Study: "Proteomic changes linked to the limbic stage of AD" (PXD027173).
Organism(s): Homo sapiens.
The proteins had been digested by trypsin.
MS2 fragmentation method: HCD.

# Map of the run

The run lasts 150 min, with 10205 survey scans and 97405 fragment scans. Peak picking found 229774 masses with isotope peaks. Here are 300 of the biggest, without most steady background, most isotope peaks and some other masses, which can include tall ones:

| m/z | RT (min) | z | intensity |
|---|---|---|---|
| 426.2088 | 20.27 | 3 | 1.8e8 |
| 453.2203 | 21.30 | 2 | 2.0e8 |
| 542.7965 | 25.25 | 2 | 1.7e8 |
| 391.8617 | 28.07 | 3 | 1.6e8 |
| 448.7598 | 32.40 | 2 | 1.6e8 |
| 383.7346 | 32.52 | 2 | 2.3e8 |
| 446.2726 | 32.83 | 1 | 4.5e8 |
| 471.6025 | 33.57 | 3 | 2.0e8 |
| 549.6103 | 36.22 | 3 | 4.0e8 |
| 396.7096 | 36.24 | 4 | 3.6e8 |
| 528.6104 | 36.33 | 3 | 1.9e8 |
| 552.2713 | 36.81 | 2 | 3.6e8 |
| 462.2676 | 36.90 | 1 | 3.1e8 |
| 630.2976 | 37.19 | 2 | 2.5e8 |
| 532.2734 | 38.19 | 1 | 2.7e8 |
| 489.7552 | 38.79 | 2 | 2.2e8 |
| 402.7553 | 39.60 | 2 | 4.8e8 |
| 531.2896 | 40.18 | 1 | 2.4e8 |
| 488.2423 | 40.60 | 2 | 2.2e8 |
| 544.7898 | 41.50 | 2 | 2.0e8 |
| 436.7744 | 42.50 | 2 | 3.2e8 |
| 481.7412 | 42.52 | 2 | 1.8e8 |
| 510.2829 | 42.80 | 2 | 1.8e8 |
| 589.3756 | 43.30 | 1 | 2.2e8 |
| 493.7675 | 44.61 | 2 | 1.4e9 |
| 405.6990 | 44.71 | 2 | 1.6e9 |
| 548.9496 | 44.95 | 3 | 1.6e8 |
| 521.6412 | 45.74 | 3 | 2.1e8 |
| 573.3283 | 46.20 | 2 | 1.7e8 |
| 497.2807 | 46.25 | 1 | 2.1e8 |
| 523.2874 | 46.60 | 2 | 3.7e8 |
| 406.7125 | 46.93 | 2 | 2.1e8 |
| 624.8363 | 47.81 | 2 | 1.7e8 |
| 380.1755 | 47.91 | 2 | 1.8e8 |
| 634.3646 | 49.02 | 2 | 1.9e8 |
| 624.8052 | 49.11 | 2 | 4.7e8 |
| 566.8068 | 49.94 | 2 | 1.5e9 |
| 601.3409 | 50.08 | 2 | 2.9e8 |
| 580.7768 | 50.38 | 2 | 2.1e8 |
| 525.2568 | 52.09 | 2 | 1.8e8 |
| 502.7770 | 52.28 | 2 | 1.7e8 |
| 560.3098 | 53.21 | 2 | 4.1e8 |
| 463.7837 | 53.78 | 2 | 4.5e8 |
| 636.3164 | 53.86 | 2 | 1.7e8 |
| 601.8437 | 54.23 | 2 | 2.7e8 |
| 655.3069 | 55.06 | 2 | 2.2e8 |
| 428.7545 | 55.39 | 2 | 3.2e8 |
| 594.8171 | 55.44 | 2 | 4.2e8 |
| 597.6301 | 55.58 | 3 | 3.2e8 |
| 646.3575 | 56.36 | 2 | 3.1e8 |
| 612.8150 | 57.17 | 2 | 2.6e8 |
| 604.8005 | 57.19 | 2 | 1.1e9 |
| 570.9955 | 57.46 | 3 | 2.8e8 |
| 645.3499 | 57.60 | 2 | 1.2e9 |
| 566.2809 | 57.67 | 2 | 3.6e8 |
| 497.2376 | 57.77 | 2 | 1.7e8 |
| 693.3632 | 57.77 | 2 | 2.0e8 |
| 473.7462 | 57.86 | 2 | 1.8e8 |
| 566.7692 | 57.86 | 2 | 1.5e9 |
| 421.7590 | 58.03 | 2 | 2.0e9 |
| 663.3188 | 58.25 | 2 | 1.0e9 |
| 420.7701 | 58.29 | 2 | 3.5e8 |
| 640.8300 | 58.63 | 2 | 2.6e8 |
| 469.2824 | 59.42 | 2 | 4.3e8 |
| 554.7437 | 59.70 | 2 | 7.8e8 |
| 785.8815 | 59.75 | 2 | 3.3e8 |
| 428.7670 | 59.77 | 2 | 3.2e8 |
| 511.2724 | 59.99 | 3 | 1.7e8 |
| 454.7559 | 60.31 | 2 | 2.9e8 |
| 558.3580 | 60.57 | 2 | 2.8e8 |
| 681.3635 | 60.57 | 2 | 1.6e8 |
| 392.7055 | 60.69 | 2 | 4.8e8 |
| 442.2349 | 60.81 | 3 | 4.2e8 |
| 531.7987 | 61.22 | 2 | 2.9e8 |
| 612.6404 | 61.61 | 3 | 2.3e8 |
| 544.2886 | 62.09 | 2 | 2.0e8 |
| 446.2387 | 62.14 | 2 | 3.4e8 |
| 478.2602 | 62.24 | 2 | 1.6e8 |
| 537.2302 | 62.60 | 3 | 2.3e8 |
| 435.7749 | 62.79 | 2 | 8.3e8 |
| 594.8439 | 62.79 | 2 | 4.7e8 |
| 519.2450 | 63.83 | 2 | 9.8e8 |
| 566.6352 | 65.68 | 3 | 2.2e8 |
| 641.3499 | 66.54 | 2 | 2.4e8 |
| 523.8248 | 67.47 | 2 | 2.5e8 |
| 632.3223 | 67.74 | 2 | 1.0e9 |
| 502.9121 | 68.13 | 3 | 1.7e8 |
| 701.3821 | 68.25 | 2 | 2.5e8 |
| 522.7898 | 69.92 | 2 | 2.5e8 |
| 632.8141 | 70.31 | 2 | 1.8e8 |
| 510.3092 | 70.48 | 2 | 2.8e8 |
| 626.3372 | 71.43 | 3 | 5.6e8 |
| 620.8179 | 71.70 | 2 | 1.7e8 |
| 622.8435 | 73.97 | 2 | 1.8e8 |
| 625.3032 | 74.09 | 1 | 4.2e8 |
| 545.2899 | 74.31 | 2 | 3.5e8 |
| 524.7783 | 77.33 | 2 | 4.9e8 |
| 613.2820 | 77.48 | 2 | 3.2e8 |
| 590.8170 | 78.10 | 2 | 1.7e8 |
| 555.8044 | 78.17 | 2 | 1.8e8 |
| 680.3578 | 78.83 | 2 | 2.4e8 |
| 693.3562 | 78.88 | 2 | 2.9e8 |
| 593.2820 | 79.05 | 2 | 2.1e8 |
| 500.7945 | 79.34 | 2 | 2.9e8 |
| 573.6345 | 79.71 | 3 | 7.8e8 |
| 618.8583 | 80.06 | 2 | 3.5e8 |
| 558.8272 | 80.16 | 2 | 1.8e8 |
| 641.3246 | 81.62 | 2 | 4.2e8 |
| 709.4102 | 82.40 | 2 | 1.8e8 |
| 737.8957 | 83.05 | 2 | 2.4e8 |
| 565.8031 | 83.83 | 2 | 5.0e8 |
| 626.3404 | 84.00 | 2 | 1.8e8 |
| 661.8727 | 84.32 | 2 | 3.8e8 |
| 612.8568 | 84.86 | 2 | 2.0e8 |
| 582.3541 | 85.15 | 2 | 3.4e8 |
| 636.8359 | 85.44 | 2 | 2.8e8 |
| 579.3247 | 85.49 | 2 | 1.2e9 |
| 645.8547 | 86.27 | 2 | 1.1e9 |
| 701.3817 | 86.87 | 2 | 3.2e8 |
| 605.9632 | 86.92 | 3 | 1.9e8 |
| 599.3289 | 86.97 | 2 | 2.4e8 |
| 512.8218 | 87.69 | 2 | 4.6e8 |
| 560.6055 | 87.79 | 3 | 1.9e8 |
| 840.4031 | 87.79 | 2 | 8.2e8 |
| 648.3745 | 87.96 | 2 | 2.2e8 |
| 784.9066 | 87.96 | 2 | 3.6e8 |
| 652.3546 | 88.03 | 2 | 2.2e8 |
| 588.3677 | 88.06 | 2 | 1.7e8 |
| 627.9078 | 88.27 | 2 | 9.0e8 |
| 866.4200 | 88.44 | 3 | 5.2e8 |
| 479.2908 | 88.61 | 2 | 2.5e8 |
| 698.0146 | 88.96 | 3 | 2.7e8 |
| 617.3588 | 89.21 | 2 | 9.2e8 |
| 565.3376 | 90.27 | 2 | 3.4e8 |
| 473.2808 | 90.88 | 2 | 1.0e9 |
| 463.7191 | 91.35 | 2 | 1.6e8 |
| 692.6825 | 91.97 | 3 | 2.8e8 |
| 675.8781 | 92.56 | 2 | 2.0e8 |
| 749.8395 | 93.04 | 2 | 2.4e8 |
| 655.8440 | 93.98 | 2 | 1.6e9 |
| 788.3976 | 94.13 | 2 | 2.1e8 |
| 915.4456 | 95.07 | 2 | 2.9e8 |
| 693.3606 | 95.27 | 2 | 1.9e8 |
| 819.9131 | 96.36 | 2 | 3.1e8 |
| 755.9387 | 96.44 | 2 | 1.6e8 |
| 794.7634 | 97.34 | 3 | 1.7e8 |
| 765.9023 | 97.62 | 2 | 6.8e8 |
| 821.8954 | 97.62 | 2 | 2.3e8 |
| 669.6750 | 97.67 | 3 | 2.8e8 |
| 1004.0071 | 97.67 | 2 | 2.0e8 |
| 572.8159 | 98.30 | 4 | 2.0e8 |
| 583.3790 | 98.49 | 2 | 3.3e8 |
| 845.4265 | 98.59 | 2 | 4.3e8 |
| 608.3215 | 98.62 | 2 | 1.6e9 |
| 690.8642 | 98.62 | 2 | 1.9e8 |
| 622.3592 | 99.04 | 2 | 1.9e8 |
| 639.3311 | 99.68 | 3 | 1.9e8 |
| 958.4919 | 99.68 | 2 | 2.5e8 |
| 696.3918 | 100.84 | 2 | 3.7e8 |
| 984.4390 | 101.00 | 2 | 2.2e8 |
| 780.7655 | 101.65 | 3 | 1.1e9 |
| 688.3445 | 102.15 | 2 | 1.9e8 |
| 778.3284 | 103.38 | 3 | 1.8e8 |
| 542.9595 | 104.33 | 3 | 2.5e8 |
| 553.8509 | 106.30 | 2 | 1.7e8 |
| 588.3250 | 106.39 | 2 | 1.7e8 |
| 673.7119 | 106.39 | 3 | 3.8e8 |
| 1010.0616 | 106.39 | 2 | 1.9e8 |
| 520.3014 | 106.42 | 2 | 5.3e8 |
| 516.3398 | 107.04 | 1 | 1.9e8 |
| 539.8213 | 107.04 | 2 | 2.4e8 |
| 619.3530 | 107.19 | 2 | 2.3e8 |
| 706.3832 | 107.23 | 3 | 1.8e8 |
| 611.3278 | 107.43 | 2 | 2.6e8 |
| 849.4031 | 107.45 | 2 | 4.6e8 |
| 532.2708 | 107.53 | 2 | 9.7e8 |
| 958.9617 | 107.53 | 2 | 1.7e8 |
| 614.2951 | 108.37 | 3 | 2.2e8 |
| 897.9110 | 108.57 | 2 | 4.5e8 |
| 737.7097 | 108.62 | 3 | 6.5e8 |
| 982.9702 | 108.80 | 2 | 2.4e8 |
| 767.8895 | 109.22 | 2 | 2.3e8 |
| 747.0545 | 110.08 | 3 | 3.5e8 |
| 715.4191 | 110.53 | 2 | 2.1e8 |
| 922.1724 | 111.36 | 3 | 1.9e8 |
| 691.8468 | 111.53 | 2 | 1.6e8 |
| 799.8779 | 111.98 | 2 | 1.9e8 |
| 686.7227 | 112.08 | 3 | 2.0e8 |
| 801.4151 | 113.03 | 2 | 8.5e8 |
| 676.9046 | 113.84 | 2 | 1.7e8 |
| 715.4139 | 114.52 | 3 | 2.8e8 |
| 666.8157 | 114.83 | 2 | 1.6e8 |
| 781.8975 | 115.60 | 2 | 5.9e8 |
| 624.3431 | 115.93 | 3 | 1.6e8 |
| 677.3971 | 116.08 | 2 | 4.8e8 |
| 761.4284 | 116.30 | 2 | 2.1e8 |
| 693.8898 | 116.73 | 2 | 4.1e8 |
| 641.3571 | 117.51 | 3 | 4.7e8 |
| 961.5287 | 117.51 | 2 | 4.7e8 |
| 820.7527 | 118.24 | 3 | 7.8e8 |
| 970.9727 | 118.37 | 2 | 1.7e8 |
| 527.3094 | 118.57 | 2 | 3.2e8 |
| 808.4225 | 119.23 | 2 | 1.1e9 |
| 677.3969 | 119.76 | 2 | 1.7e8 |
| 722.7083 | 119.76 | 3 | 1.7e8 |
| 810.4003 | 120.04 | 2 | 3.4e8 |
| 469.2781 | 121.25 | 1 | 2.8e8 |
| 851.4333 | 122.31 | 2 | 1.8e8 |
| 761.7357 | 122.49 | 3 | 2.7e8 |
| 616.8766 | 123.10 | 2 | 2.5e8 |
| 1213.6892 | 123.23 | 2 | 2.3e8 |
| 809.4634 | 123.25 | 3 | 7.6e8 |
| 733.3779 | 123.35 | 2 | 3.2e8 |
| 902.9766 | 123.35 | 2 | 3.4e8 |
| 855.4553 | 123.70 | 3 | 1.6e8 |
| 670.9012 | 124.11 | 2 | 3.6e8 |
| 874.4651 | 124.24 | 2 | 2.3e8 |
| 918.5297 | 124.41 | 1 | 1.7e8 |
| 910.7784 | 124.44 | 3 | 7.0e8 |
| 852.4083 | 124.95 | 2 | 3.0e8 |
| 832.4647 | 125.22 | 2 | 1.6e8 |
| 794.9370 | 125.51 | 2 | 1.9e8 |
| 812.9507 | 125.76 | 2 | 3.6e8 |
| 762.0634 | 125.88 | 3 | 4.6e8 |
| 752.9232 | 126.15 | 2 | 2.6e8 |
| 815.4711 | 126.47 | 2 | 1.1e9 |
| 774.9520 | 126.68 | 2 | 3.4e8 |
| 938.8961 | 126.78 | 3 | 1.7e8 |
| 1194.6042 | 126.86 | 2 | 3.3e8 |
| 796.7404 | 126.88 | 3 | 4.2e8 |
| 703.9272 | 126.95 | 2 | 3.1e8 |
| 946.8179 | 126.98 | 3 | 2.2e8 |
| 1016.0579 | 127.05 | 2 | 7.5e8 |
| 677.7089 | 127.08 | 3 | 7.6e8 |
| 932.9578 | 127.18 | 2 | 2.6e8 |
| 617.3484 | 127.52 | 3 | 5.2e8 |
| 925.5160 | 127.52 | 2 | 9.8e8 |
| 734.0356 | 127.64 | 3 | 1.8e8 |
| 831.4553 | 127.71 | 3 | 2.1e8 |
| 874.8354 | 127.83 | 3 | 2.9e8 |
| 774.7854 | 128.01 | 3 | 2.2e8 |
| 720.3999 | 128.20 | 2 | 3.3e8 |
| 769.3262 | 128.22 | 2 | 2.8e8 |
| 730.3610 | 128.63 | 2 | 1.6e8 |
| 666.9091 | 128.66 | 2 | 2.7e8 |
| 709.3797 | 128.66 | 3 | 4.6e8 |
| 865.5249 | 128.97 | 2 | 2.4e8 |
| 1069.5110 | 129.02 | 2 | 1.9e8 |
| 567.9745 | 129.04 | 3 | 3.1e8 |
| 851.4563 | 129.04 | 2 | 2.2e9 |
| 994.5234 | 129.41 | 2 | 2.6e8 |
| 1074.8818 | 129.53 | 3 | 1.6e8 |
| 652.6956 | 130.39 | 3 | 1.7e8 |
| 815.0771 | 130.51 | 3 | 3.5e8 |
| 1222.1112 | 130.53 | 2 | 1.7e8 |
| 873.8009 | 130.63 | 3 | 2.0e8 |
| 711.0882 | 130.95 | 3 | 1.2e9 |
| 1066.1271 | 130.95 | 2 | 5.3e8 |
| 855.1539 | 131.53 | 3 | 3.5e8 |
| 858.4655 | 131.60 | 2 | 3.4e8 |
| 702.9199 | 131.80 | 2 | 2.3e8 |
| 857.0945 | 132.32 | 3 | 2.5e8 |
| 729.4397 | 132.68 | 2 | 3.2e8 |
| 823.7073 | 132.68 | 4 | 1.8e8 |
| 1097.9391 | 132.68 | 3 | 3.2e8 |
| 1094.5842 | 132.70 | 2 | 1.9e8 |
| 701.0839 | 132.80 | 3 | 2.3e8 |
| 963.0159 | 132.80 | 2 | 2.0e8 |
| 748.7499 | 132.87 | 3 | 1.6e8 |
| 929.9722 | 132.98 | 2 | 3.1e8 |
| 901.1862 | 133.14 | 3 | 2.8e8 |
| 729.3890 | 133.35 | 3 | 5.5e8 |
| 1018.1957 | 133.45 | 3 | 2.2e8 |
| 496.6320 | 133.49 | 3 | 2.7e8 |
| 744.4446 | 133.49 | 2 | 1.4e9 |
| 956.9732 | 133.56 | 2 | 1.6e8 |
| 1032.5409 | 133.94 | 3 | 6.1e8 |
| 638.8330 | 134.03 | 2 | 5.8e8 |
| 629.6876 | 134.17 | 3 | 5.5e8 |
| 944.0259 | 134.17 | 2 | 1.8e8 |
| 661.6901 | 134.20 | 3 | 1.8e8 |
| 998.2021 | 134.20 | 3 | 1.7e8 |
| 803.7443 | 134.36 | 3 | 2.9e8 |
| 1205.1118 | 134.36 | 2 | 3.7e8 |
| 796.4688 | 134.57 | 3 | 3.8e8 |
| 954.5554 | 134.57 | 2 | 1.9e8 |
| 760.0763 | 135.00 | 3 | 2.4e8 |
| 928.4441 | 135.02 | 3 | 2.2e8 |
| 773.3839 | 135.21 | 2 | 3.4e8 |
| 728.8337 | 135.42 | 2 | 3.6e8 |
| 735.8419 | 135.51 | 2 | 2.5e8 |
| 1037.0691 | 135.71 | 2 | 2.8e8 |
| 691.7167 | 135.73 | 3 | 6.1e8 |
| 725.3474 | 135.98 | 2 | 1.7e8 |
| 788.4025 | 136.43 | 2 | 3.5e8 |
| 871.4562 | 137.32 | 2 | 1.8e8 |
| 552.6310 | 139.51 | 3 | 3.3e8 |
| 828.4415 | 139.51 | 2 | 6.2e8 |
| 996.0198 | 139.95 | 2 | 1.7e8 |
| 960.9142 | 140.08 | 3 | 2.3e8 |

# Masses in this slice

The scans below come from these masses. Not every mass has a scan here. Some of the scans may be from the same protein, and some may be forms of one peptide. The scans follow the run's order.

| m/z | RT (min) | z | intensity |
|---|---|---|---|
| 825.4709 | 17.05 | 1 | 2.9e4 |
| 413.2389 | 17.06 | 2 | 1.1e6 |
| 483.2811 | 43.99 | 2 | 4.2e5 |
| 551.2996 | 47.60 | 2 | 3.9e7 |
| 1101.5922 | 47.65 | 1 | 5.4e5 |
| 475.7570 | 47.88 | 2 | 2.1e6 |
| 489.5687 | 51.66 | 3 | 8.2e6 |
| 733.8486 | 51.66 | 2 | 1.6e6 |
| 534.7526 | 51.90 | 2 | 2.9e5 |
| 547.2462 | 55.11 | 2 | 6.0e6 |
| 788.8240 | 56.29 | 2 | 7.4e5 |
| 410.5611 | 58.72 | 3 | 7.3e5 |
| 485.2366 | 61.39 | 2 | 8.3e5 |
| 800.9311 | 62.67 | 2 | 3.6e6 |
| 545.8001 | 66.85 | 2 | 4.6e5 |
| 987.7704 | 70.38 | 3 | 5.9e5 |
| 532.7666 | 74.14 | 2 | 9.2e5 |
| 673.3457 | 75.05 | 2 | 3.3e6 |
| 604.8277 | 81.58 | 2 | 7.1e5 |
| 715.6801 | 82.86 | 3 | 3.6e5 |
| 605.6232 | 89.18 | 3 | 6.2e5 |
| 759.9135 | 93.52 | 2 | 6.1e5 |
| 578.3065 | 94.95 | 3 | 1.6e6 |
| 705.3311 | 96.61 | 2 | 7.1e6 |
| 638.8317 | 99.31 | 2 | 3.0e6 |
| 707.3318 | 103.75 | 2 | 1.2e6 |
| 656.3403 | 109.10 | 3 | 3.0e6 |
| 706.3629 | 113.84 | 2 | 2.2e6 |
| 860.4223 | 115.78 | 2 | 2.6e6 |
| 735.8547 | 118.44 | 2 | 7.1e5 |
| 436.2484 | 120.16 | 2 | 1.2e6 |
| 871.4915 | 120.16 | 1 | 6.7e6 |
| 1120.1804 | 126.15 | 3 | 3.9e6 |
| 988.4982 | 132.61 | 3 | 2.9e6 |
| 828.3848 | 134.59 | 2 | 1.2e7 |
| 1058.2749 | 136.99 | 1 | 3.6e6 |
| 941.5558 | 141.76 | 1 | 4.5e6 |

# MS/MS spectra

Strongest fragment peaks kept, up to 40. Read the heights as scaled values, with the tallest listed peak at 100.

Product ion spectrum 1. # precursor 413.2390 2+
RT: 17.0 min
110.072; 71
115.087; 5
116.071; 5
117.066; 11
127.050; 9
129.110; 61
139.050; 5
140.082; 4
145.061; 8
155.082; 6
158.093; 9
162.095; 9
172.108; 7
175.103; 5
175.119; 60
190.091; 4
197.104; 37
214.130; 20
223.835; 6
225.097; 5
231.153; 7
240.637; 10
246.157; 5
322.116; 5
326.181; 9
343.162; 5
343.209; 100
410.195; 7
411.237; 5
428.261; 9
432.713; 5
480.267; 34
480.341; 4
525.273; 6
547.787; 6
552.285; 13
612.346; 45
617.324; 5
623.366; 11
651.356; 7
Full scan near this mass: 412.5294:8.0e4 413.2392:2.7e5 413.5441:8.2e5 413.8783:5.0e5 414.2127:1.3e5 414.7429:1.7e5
Peaks accounted for:
175.119	y1
428.261	y4
612.346	y6
214.130	b2
552.285	b6
651.356	b7
326.181	b7²⁺
158.093	y1-NH3
411.237	y4-NH3
197.104	b2-NH3
623.366	a7
Call: GRPSPGVR
Conf.: 0.95

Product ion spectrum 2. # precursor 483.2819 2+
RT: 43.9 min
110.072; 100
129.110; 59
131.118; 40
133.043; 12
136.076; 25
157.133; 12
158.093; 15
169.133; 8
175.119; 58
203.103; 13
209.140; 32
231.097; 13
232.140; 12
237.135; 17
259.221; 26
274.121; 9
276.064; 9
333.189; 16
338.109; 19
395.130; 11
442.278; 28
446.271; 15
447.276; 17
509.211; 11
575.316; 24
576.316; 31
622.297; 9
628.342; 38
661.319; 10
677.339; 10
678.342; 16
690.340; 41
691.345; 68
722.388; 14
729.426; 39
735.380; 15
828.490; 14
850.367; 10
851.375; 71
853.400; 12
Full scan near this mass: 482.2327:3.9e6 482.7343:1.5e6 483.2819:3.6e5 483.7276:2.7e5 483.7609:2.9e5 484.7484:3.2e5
Peaks accounted for:
175.119	y1
729.426	y6
828.490	y7
237.135	b2
158.093	y1-NH3
209.140	a2
110.072	Imm-H
Call: HVALQLER
Conf.: 0.90
Likely interfering peptide: IC(+57.02)DEITGR (2+, m/z 482.23): y2 232.140, b2 274.121, y3 333.189, y4 446.271, y5 575.316, y6 690.340, y7 850.367

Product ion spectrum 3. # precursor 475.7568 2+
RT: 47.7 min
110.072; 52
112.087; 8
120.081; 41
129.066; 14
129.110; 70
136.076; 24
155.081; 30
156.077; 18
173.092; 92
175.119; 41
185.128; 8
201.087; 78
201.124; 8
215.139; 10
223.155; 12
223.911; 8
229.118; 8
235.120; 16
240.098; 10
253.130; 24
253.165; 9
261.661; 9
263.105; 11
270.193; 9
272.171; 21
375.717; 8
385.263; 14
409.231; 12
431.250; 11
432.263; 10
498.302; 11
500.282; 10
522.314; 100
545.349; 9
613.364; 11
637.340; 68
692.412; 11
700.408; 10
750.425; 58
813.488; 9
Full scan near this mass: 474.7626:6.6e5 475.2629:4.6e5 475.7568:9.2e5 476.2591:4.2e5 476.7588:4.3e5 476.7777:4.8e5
Peaks accounted for:
156.077	y1
253.130	y2
409.231	y3
522.314	y4
261.661	y4²⁺
637.340	y5
750.425	y6
375.717	y6²⁺
201.087	b2
235.120	y2-H2O
173.092	a2
201.124	internal LD-CO
229.118	internal LD
270.193	internal LR
498.302	internal LDLR
110.072	Imm-H
112.087	Imm-R-NH3
Call: AELDLRPH
Conf.: 0.99

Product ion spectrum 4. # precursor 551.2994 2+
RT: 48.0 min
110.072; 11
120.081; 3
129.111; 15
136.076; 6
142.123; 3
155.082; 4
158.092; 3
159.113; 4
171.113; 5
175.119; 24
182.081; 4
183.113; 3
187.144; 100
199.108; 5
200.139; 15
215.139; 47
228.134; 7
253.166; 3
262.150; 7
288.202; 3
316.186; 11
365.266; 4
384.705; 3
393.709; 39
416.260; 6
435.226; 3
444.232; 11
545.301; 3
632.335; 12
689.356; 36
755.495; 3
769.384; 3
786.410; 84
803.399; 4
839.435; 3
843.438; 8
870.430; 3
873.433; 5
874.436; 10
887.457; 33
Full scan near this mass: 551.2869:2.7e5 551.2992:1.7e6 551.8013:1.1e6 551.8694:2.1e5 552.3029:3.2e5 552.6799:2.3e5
Peaks accounted for:
175.119	y1
288.202	y2
416.260	y3
545.301	y4
632.335	y5
689.356	y6
786.410	y7
393.709	y7²⁺
887.457	y8
444.232	y8²⁺
215.139	b2
316.186	b3
158.092	y1-NH3
769.384	y7-NH3
384.705	y7-H2O²⁺
870.430	y8-NH3
435.226	y8-H2O²⁺
187.144	a2
155.082	internal PG
171.113	internal TP-CO
199.108	internal TP
Call: TITPGSEQIR
Conf.: 0.99

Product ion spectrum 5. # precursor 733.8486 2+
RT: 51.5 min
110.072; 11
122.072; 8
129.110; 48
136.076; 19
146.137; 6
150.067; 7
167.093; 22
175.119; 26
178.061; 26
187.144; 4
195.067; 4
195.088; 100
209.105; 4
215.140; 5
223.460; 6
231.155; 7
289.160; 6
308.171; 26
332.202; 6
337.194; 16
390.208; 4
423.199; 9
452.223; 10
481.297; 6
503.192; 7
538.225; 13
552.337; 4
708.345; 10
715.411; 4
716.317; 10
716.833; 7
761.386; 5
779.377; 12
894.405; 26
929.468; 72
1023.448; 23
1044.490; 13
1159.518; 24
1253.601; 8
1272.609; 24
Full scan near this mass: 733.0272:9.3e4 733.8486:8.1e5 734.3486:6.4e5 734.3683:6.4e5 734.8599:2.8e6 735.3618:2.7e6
Peaks accounted for:
175.119	y1
929.468	y8
1044.490	y9
1159.518	y10
1272.609	y11
195.088	b2
308.171	b3
423.199	b4
538.225	b5
167.093	a2
110.072	Imm-H
Call: GHLDDPASQEIER
Conf.: 0.99

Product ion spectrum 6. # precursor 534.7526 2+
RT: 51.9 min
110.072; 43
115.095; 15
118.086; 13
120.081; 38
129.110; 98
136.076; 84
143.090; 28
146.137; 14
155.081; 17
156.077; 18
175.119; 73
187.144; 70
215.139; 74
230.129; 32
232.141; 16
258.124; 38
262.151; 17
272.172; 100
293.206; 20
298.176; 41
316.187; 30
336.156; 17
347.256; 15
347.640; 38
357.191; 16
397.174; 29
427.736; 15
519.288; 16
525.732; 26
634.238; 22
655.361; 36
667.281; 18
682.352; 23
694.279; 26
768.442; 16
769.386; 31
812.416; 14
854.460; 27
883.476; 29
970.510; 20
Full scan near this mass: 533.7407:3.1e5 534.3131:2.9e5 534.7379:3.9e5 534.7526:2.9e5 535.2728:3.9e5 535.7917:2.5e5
Peaks accounted for:
175.119	y1
262.151	y2
519.288	y5
682.352	y6
769.386	y7
136.076	Imm-Y
Call: DSPSYGSLSR
Conf.: 0.95

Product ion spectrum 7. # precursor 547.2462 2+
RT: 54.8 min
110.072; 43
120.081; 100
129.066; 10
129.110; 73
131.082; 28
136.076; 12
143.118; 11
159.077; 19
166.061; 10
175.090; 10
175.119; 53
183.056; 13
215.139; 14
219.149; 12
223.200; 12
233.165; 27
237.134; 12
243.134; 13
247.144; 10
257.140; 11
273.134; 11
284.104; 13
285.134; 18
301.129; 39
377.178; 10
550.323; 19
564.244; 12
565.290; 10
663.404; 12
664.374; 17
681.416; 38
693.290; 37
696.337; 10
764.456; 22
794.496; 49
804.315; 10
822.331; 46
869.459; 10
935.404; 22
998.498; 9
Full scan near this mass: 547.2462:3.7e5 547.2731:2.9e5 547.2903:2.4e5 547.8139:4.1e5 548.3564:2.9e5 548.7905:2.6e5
Peaks accounted for:
175.119	y1
564.244	y4
693.290	y5
822.331	y6
159.077	b2
804.315	y6-H2O
131.082	a2
Call: SALEEEMER
Conf.: 0.99

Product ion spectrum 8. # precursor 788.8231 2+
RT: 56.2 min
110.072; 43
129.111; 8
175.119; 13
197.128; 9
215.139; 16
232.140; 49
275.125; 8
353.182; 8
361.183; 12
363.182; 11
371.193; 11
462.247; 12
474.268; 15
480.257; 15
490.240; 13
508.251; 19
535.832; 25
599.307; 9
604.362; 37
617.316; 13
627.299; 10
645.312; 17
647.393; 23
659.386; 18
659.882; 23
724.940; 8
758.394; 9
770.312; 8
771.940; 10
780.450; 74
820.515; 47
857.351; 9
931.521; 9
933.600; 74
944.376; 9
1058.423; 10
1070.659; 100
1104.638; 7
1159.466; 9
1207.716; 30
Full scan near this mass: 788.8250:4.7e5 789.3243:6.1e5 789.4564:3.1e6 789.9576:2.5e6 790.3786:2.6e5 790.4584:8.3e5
Peaks accounted for:
175.119	y1
232.140	y2
363.182	y3
770.312	y6
857.351	y7
944.376	y8
1058.423	y9
1159.466	y10
Call: IGSC(+57.02)TNSSYEDMGR
Conf.: 0.90

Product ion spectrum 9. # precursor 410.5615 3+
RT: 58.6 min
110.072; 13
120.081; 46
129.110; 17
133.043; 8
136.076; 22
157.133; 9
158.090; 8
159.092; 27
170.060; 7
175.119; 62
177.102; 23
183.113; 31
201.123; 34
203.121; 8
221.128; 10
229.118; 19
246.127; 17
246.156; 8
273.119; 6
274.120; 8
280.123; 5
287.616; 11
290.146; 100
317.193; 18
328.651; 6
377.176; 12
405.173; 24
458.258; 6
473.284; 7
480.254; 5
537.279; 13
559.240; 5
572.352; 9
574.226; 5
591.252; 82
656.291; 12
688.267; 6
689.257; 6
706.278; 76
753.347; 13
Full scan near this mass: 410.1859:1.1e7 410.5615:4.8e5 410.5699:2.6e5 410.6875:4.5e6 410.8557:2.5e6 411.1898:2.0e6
Peaks accounted for:
175.119	y1
158.090	y1-NH3
203.121	a2
110.072	Imm-H
Call: MVGLTTTHTLR
Conf.: 0.30

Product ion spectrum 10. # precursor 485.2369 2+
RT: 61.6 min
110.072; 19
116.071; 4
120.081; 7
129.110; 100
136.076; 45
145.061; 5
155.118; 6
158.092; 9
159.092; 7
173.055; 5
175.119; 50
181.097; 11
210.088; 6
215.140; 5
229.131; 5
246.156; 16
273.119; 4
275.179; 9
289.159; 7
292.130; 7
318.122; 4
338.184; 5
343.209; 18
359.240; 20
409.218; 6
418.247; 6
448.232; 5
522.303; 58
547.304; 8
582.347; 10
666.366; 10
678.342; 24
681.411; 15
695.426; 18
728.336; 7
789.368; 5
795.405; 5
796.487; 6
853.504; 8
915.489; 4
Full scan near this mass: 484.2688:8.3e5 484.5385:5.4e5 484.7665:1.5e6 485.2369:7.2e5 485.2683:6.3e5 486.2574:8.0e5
Peaks accounted for:
175.119	y1
448.232	y3
547.304	y4
678.342	y5
292.130	b2
158.092	y1-NH3
318.122	y2-NH3
789.368	y6-NH3
136.076	Imm-Y
Call: YQMVIC(+57.02)R
Conf.: 0.99

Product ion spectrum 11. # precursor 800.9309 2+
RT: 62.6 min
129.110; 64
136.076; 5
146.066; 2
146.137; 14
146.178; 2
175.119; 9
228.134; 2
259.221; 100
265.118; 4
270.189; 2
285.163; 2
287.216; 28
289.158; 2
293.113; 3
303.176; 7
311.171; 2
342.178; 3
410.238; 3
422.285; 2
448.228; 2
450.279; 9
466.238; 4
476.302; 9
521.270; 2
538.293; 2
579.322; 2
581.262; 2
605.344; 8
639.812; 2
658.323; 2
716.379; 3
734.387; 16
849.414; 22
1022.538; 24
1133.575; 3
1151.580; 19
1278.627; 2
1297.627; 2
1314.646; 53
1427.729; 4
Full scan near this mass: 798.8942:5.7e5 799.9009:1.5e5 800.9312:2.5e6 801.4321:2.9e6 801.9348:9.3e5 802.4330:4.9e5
Peaks accounted for: no ion series assigned
Call: no reliable match

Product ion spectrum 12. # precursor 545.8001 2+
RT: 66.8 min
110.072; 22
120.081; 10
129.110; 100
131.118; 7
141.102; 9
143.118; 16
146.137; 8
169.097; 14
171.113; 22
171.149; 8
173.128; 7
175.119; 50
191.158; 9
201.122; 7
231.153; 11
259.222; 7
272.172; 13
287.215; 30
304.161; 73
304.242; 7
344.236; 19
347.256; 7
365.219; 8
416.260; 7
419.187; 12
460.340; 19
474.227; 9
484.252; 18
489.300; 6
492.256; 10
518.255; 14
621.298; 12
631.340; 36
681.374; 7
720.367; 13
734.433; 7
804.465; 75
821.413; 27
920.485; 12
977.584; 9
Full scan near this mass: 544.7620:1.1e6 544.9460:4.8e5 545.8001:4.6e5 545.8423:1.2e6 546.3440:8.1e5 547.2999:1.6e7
Peaks accounted for:
175.119	y1
272.172	y2
492.256	y4
621.298	y5
720.367	y6
821.413	y7
920.485	y8
171.113	b2
143.118	a2
Call: VAVTVEYGPR
Conf.: 0.99

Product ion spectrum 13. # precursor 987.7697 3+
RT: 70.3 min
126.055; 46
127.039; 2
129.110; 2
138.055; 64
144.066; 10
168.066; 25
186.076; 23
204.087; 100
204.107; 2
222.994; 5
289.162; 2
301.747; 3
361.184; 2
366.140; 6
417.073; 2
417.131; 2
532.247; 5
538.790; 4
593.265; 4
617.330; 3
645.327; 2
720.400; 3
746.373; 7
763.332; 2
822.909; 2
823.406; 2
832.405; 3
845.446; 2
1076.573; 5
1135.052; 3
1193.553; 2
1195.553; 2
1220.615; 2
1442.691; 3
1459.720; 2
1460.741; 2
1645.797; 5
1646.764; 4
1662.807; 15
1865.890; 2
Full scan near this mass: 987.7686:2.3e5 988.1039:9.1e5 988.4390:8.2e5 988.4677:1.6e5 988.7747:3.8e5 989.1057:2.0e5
Peaks accounted for:
289.162	y2
532.247	y5
645.327	y6
746.373	y7
845.446	y8
138.055	HexNAc fragment oxonium
144.066	HexNAc fragment oxonium
168.066	HexNAc-2H2O oxonium
186.076	HexNAc-H2O oxonium
204.087	HexNAc oxonium
366.140	HexHexNAc oxonium
1459.720	Y0
1662.807	Y1
1865.890	Y2
Call: QLVC(+57.02)N(+1501.56)VTLGGENR
Conf.: 0.90

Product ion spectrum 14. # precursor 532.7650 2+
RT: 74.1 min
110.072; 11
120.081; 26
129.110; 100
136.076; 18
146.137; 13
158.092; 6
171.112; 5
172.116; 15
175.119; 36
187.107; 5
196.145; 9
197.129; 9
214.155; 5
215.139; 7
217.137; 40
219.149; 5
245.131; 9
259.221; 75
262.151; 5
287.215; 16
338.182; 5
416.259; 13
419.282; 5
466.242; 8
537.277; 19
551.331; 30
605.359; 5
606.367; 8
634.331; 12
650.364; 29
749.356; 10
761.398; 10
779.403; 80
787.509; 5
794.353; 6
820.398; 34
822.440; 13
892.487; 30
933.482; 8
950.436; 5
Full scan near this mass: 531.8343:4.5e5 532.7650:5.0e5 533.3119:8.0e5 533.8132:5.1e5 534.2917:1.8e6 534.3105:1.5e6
Peaks accounted for:
175.119	y1
262.151	y2
634.331	y5
749.356	y6
820.398	y7
933.482	y8
245.131	b2
158.092	y1-NH3
217.137	a2
Call: MLADQMISR
Conf.: 0.99

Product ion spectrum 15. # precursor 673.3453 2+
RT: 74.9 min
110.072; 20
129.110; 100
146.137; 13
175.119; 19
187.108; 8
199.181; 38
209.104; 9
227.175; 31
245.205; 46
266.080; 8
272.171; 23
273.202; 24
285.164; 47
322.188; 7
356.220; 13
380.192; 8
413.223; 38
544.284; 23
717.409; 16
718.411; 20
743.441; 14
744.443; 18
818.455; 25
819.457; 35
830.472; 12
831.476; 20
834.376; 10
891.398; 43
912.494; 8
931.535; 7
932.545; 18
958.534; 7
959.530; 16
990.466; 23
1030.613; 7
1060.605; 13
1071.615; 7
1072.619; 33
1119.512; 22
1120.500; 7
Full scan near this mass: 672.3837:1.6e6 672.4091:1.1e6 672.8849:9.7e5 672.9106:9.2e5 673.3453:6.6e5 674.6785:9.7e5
Peaks accounted for:
266.080	y2
834.376	y7
891.398	y8
990.466	y9
1119.512	y10
227.175	b2
356.220	b3
199.181	a2
Call: LLEVGSERPVSC(+57.02)
Conf.: 0.80

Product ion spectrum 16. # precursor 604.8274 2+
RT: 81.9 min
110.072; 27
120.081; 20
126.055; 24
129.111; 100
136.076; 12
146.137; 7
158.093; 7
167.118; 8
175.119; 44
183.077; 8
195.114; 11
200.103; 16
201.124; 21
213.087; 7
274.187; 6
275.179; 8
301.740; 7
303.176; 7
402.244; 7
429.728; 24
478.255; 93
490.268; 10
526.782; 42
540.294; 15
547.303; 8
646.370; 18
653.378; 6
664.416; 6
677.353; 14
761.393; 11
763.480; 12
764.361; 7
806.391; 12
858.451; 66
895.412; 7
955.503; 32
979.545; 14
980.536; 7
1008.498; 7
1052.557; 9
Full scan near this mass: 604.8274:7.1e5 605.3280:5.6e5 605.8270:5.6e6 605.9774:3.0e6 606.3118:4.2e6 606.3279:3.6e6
Peaks accounted for:
175.119	y1
274.187	y2
547.303	y4
646.370	y5
761.393	y6
858.451	y7
429.728	y7²⁺
955.503	y8
478.255	y8²⁺
1052.557	y9
526.782	y9²⁺
158.093	y1-NH3
167.118	internal PP-CO
195.114	internal PP
213.087	internal PD
Call: GVPPPDVIC(+57.02)VR
Conf.: 0.99

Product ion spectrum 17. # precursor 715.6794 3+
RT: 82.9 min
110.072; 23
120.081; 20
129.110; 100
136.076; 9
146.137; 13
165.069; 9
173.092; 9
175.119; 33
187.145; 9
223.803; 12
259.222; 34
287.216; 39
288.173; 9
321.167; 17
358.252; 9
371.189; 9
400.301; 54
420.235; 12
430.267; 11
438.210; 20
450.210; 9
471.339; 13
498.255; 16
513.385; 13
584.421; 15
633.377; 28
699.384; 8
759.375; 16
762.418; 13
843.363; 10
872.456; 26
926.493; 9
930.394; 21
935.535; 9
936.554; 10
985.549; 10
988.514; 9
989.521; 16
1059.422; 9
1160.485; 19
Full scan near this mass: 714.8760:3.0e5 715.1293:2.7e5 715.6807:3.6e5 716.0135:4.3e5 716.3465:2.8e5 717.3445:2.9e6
Peaks accounted for:
175.119	y1
843.363	y7
930.394	y8
1160.485	y10
759.375	b6
985.549	b8
371.189	b6-H2O²⁺
110.072	Imm-H
120.081	Imm-F
Call: RPEFQTLLTESESEHGER
Conf.: 0.90

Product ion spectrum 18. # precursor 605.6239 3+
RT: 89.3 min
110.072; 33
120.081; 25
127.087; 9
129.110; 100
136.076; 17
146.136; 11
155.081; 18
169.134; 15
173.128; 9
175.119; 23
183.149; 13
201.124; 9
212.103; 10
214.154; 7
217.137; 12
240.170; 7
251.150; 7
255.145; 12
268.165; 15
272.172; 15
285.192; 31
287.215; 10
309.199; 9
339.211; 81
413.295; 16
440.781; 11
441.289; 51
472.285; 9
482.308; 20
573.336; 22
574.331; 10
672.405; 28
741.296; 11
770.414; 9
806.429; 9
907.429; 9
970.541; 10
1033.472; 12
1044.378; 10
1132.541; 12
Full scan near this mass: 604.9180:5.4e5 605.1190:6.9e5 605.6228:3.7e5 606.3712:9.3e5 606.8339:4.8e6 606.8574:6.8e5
Peaks accounted for:
175.119	y1
272.172	y2
472.285	y4
573.336	y5
672.405	y6
741.296	b6
255.145	y2-NH3
110.072	Imm-H
Call: HC(+57.02)DLTNMDGVVTVTPR
Conf.: 0.90

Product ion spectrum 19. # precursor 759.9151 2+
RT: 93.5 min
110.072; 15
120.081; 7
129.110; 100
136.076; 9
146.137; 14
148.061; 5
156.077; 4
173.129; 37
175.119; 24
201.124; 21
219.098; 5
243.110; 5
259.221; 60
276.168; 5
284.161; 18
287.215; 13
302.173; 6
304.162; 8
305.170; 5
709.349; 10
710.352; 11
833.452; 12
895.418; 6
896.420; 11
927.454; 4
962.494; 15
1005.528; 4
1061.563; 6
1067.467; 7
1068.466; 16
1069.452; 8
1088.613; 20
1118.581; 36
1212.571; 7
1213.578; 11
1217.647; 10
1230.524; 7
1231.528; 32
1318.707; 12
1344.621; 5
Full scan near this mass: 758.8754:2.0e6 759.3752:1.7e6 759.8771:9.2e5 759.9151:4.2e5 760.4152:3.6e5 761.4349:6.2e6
Peaks accounted for:
148.061	y1
219.098	y2
833.452	y7
962.494	y8
1061.563	y9
1118.581	y10
1217.647	y11
1318.707	y12
201.124	b2
302.173	b3
1005.528	b9
284.161	b3-H2O
173.129	a2
136.076	Imm-Y
Call: TVTVGVEYRPVVAE
Conf.: 0.99

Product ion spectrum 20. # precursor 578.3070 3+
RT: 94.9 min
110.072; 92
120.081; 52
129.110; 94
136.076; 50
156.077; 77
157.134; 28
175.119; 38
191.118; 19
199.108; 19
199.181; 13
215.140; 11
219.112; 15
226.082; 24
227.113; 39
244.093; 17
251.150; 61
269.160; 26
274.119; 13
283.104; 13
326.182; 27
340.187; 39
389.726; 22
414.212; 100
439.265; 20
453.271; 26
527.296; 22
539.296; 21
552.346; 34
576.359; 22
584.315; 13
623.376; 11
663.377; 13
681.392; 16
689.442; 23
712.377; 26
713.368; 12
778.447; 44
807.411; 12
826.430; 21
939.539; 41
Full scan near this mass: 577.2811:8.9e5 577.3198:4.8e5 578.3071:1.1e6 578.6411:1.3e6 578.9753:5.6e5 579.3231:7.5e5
Peaks accounted for:
156.077	y1
227.113	y2
326.182	y3
439.265	y4
552.346	y5
681.392	y6
778.447	y7
389.726	y7²⁺
251.150	b2
414.212	b3
527.296	b4
584.315	b5
712.377	b6
663.377	y6-H2O
226.082	internal NE-H2O
244.093	internal NE
340.187	internal PEL
453.271	internal PELL
623.376	internal PELLVA
110.072	Imm-H
136.076	Imm-Y
Call: IHYIGQNEPELLVAH
Conf.: 0.99

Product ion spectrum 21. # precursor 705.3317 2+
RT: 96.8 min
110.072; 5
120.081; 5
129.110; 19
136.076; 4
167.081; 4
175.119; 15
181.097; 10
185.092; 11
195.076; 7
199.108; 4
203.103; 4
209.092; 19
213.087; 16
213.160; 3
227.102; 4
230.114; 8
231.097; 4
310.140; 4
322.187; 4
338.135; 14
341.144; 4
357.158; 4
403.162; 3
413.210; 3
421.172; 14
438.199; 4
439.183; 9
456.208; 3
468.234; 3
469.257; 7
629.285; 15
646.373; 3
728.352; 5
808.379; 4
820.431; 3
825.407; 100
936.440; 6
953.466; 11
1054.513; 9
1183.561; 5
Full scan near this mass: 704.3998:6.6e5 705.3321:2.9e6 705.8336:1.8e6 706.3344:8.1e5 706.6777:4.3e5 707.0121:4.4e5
Peaks accounted for:
175.119	y1
322.187	y2
469.257	y3
629.285	y4
728.352	y5
825.407	y6
413.210	y6²⁺
953.466	y7
1054.513	y8
1183.561	y9
227.102	b2
808.379	y6-NH3
936.440	y7-NH3
209.092	b2-H2O
338.135	b3-H2O
439.183	b4-H2O
199.108	a2
203.103	internal ET-CO
213.087	internal ET-H2O
230.114	internal TQ
231.097	internal ET
357.158	internal PVC(+57.02)
456.208	internal PETQ
120.081	Imm-F
Call: EPETQPVC(+57.02)FFR
Conf.: 0.99

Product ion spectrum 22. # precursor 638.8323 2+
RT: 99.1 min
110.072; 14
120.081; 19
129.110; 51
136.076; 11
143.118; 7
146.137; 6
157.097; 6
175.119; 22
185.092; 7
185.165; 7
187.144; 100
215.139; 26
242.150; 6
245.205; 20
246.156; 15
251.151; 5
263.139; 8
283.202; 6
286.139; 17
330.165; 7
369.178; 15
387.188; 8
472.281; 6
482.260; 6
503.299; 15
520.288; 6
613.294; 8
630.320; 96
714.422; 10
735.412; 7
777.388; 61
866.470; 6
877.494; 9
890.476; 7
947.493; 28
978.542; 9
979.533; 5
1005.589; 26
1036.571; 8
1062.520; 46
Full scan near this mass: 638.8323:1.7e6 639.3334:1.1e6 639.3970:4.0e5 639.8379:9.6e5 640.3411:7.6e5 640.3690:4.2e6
Peaks accounted for:
175.119	y1
246.156	y2
630.320	y6
777.388	y7
890.476	y8
947.493	y9
1062.520	y10
215.139	b2
330.165	b3
387.188	b4
613.294	y6-NH3
369.178	b4-H2O
482.260	b5-H2O
187.144	a2
286.139	internal LDG
120.081	Imm-F
Call: TLDGLFPASEAR
Conf.: 0.99

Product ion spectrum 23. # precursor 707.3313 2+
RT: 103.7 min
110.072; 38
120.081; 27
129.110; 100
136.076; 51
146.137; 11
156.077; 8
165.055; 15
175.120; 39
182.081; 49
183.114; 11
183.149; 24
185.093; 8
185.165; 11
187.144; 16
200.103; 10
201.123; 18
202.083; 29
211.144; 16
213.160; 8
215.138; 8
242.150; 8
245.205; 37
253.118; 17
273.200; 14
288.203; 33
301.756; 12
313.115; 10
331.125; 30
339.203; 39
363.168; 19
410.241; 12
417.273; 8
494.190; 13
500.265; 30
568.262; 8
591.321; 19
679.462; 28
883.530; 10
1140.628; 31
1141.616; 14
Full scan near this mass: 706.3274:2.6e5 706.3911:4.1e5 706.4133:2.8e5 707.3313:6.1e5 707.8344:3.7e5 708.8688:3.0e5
Peaks accounted for:
182.081	y1
253.118	y2
202.083	b2
331.125	b3
494.190	b4
363.168	y3-H2O
313.115	b3-H2O
339.203	internal PIQ
410.241	internal PIQA
136.076	Imm-Y
Call: NSEYVTEPIQAY
Conf.: 0.99

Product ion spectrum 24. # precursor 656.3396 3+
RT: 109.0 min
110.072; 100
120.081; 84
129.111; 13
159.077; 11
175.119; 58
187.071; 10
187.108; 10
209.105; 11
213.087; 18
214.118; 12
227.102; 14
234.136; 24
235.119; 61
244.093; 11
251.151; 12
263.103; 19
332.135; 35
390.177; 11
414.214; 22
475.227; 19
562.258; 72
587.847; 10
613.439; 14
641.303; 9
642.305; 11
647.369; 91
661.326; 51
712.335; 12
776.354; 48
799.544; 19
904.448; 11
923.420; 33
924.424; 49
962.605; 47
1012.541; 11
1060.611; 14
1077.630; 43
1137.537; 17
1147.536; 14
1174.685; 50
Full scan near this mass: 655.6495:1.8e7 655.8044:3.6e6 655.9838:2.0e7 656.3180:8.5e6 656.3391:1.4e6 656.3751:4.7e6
Peaks accounted for:
390.177	y3
1012.541	y9
251.151	b2
414.214	b3
712.335	y13-NH3²⁺
110.072	Imm-H
Call: IHYIGQNEPELLVAHAY
Conf.: 0.40

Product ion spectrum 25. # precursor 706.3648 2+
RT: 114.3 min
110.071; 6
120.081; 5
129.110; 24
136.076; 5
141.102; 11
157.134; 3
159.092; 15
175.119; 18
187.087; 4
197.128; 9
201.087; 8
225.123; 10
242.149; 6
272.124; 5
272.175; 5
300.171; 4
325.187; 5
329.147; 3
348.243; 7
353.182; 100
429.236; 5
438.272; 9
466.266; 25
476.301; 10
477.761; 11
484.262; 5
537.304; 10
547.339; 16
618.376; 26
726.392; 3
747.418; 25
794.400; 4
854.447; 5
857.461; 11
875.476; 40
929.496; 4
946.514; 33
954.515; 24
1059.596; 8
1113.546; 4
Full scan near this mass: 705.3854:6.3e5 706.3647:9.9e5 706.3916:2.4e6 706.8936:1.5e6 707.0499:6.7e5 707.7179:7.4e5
Peaks accounted for:
175.119	y1
857.461	y7
429.236	y7²⁺
954.515	y8
477.761	y8²⁺
201.087	b2
272.124	b3
159.092	Imm-W
Call: AEAWPPAQISWR
Conf.: 0.55

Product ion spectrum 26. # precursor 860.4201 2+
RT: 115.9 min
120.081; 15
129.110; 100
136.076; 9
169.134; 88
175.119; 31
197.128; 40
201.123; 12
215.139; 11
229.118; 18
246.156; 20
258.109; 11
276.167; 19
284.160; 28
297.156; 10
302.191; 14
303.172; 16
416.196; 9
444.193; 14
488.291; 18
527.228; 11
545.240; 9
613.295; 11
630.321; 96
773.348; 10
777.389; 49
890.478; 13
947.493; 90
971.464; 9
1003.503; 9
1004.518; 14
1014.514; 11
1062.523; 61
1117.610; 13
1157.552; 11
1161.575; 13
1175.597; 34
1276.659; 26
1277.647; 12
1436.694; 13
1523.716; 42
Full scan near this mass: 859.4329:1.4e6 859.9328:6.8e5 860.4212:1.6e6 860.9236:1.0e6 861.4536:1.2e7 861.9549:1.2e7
Compared with scan 22, this peptide measures about 443.18 Da heavier. Recurring here: scan 22's y1, y2, y6, y7, y8, y9 and y10. Moved by the same mass: scan 22's b3 to 773.348 (b7 here).
Peaks accounted for:
175.119	y1
246.156	y2
630.321	y6
777.389	y7
890.478	y8
947.493	y9
1062.523	y10
1175.597	y11
1276.659	y12
1436.694	y13
1523.716	y14
197.128	b2
284.160	b3
444.193	b4
545.240	b5
773.348	b7
613.295	y6-NH3
527.228	b5-H2O
169.134	a2
416.196	a4
201.123	internal LD-CO
215.139	internal TL
229.118	internal LD
120.081	Imm-F
Call: PVSC(+57.02)TLDGLFPASEAR
Conf.: 0.99

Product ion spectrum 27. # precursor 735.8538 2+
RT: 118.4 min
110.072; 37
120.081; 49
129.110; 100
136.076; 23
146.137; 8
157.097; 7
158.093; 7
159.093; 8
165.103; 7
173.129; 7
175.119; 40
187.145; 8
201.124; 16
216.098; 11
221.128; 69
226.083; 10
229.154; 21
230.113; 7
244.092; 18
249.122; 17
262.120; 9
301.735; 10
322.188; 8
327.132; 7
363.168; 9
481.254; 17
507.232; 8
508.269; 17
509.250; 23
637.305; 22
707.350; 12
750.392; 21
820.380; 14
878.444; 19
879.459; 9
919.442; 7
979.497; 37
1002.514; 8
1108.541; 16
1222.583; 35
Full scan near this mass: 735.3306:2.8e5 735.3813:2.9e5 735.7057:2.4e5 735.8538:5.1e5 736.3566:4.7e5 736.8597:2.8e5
Peaks accounted for:
175.119	y1
322.188	y2
508.269	y3
637.305	y4
750.392	y5
878.444	y6
979.497	y7
1108.541	y8
1222.583	y9
249.122	b2
363.168	b3
158.093	y1-NH3
481.254	y7-H2O²⁺
221.128	a2
216.098	internal NE-CO
226.083	internal NE-H2O
230.113	internal TQ
244.092	internal NE
262.120	internal FN
120.081	Imm-F
159.093	Imm-W
Call: TFNETQIEWFR
Conf.: 0.99

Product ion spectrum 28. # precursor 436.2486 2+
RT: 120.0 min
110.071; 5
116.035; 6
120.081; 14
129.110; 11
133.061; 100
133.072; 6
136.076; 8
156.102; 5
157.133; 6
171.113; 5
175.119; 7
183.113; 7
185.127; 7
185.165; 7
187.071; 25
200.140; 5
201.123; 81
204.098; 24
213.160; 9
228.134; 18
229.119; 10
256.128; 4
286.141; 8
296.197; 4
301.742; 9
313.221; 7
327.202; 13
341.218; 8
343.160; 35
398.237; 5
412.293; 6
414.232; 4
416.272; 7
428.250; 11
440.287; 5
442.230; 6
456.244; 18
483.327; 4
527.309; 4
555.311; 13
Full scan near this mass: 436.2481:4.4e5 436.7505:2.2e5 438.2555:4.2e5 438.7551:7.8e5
Peaks accounted for:
133.061	y1
204.098	y2
229.119	b2
286.141	b3
343.160	b4
456.244	b5
555.311	b6
116.035	y1-NH3
187.071	y2-NH3
398.237	y4-H2O
201.123	a2
428.250	a5
157.133	internal LA-CO
171.113	internal LG
185.127	internal LA
185.165	internal IV-CO
213.160	internal IV
228.134	internal LGG
327.202	internal GGIV
341.218	internal LGGI
Call: DLGGIVLAN
Conf.: 0.99

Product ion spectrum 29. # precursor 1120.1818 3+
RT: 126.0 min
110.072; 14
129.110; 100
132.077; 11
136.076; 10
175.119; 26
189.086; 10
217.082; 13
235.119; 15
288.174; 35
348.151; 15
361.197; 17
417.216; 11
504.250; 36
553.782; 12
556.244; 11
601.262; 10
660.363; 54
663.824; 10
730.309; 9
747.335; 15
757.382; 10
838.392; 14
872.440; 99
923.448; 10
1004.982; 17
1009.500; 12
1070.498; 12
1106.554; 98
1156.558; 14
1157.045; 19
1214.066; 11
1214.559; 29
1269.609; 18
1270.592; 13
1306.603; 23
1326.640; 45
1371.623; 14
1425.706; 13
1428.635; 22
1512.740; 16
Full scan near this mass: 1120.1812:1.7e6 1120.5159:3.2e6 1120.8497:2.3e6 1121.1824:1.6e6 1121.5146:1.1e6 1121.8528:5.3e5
Peaks accounted for:
175.119	y1
417.216	y4
1269.609	y13
1326.640	y14
663.824	y14²⁺
1425.706	y15
1512.740	y16
110.072	Imm-H
136.076	Imm-Y
Call: S(+79.97)PLDKDT(+79.97)YPPSASVVGASVGGHRHPPGGGGGQR isolated at M+1
Conf.: 0.15
Lower-ranked matches: S(+79.97)PLDKDTYPPSAS(+79.97)VVGASVGGHRHPPGGGGGQR isolated at M+1 - 0.15; S(+79.97)PLDKDTYPPS(+79.97)ASVVGASVGGHRHPPGGGGGQR isolated at M+1 - 0.10; S(+79.97)PLDKDTY(+79.97)PPSASVVGASVGGHRHPPGGGGGQR isolated at M+1 - 0.05
Too few site-determining ions to place the modification firmly.

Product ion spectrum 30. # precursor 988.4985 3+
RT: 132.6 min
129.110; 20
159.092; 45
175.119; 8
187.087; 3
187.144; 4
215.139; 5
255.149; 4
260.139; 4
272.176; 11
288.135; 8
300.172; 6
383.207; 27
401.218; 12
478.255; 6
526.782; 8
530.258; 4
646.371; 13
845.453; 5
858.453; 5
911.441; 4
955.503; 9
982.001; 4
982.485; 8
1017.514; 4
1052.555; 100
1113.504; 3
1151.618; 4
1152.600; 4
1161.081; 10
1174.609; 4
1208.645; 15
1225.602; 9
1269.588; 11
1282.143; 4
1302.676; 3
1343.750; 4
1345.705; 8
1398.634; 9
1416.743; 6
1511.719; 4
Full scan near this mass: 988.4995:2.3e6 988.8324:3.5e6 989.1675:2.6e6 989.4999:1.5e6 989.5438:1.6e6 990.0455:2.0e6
Against scan 16, the neutral mass is about 1754.83 Da heavier. The peaks in common include scan 16's y1, y5, y7, y8, y8²⁺, y9 and y9²⁺.
Peaks accounted for:
175.119	y1
646.371	y5
858.453	y7
955.503	y8
478.255	y8²⁺
1052.555	y9
526.782	y9²⁺
1151.618	y10
1208.645	y11
1345.705	y12
1416.743	y13
982.001	y18²⁺
1017.514	y19²⁺
1161.081	y22²⁺
1225.602	y23²⁺
1282.143	y24²⁺
215.139	b2
401.218	b3
383.207	b3-H2O
187.144	a2
982.485	parent-H2O³⁺
260.139	internal TW-CO
272.176	internal WL-CO
288.135	internal TW
300.172	internal WL
530.258	internal TWLE
159.092	Imm-W
Call: ITWLEGTEASLSC(+57.02)VAHGVPPPDVIC(+57.02)VR
Conf.: 0.99

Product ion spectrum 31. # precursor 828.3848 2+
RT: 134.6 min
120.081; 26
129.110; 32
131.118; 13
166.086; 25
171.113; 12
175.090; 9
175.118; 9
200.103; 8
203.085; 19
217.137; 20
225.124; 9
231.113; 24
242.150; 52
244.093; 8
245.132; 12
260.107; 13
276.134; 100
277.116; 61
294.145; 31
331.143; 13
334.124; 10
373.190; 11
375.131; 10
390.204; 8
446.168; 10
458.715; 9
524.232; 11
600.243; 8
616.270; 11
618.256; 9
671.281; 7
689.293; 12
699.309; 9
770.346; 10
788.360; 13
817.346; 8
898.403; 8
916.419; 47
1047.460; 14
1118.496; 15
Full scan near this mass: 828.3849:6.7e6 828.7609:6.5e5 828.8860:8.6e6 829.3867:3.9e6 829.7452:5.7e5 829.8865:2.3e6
Peaks accounted for:
166.086	y1
294.145	y2
171.113	b2
616.270	b6
788.360	b8
916.419	b9
1047.460	b10
1118.496	b11
276.134	y2-H2O
277.116	y2-NH3
390.204	y3-NH3
699.309	b7-H2O
770.346	b8-H2O
898.403	b9-H2O
331.143	internal AMQ
334.124	internal MAM
373.190	internal MLQ
375.131	internal MQD
446.168	internal AMQD
120.081	Imm-F
Call: VAMQDATAQMAMLQF
Conf.: 0.99

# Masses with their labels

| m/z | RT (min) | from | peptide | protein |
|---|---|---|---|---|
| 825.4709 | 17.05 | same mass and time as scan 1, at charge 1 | GRPSPGVR | ICAM5 |
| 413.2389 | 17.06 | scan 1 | GRPSPGVR | ICAM5 |
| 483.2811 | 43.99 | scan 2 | HVALQLER | ARVCF |
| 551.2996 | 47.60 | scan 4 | TITPGSEQIR | ACO2 |
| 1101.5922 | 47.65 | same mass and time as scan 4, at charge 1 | TITPGSEQIR | ACO2 |
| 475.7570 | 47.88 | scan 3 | AELDLRPH | ICAM5 |
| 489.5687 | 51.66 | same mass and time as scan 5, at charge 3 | GHLDDPASQEIER | ACO2 |
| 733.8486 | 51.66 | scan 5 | GHLDDPASQEIER | ACO2 |
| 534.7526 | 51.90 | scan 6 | DSPSYGSLSR | ARVCF |
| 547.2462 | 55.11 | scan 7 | SALEEEMER | HMOX2 |
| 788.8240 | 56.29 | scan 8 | IGSC(+57.02)TNSSYEDMGR | ACO2 |
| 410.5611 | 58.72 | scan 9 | MVGLTTTHTLR (only a guess) | EPM2AIP1, if the peptide is right |
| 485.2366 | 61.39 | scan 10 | YQMVIC(+57.02)R | EPM2AIP1 |
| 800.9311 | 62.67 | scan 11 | unknown | - |
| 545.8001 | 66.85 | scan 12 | VAVTVEYGPR | ICAM5 |
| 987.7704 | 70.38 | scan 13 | QLVC(+57.02)N(+1501.56)VTLGGENR | ICAM5 |
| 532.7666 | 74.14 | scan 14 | MLADQMISR | CSNK1A1 (or a close relative) |
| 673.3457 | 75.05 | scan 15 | LLEVGSERPVSC(+57.02) (uncertain) | ICAM5, if the peptide is right |
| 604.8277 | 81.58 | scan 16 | GVPPPDVIC(+57.02)VR | ICAM5 |
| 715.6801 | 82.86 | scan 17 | RPEFQTLLTESESEHGER | EPM2AIP1 |
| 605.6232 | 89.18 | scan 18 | HC(+57.02)DLTNMDGVVTVTPR | AFDN |
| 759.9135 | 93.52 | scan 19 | TVTVGVEYRPVVAE | ICAM5 |
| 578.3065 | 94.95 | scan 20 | IHYIGQNEPELLVAH | HMOX2 |
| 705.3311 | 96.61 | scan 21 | EPETQPVC(+57.02)FFR | ICAM5 |
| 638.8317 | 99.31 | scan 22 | TLDGLFPASEAR | ICAM5 |
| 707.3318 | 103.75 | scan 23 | NSEYVTEPIQAY | XPNPEP1 |
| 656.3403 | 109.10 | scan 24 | IHYIGQNEPELLVAHAY (only a guess) | HMOX2, if the peptide is right |
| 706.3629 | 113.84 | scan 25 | AEAWPPAQISWR (uncertain) | ICAM5, if the peptide is right |
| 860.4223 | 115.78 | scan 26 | PVSC(+57.02)TLDGLFPASEAR | ICAM5 |
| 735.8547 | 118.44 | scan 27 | TFNETQIEWFR | ACO2 |
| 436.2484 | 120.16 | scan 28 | DLGGIVLAN | ACO2 |
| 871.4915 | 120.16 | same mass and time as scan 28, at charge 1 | DLGGIVLAN | ACO2 |
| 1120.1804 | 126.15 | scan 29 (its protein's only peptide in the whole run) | S(+79.97)PLDKDT(+79.97)YPPSASVVGASVGGHRHPPGGGGGQR isolated at M+1 (only a guess) | RBM15, if the peptide is right (rests on one peptide) |
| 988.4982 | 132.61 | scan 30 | ITWLEGTEASLSC(+57.02)VAHGVPPPDVIC(+57.02)VR | ICAM5 |
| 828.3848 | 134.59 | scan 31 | VAMQDATAQMAMLQF | ACO2 |
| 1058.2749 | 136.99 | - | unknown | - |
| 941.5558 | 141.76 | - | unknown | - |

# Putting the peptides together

- Scans 1, 3, 12, 13, 16, 19, 21, 22, 26 and 30: 10 peptides of Intercellular adhesion molecule 5 (ICAM5, Q9UMF0). These scans cover residues 92-102, 200-207, 246-261, 299-311, 502-528, 565-574, 694-701 and 737-750 of its 924 residues. Scans 15 and 25 may belong here too.
- Scans 2 and 6: 2 peptides of Splicing regulator ARVCF (ARVCF, O00192). These scans cover residues 36-43 and 197-206 of its 962 residues.
- Scans 4, 5, 8, 27, 28 and 31: 6 peptides of Aconitate hydratase, mitochondrial (ACO2, Q99798). These scans cover residues 72-84, 96-110, 382-395, 415-424, 438-446 and 757-767 of its 780 residues.
- Scans 7 and 20: 2 peptides of Heme oxygenase 2 (HMOX2, P30519). These scans cover residues 79-87 and 138-152 of its 316 residues. Scan 24 may belong here too.
- Scans 10 and 17: 2 peptides of EPM2A-interacting protein 1 (EPM2AIP1, Q7L775). These scans cover residues 315-332 and 460-466 of its 607 residues. Scan 9 may belong here too.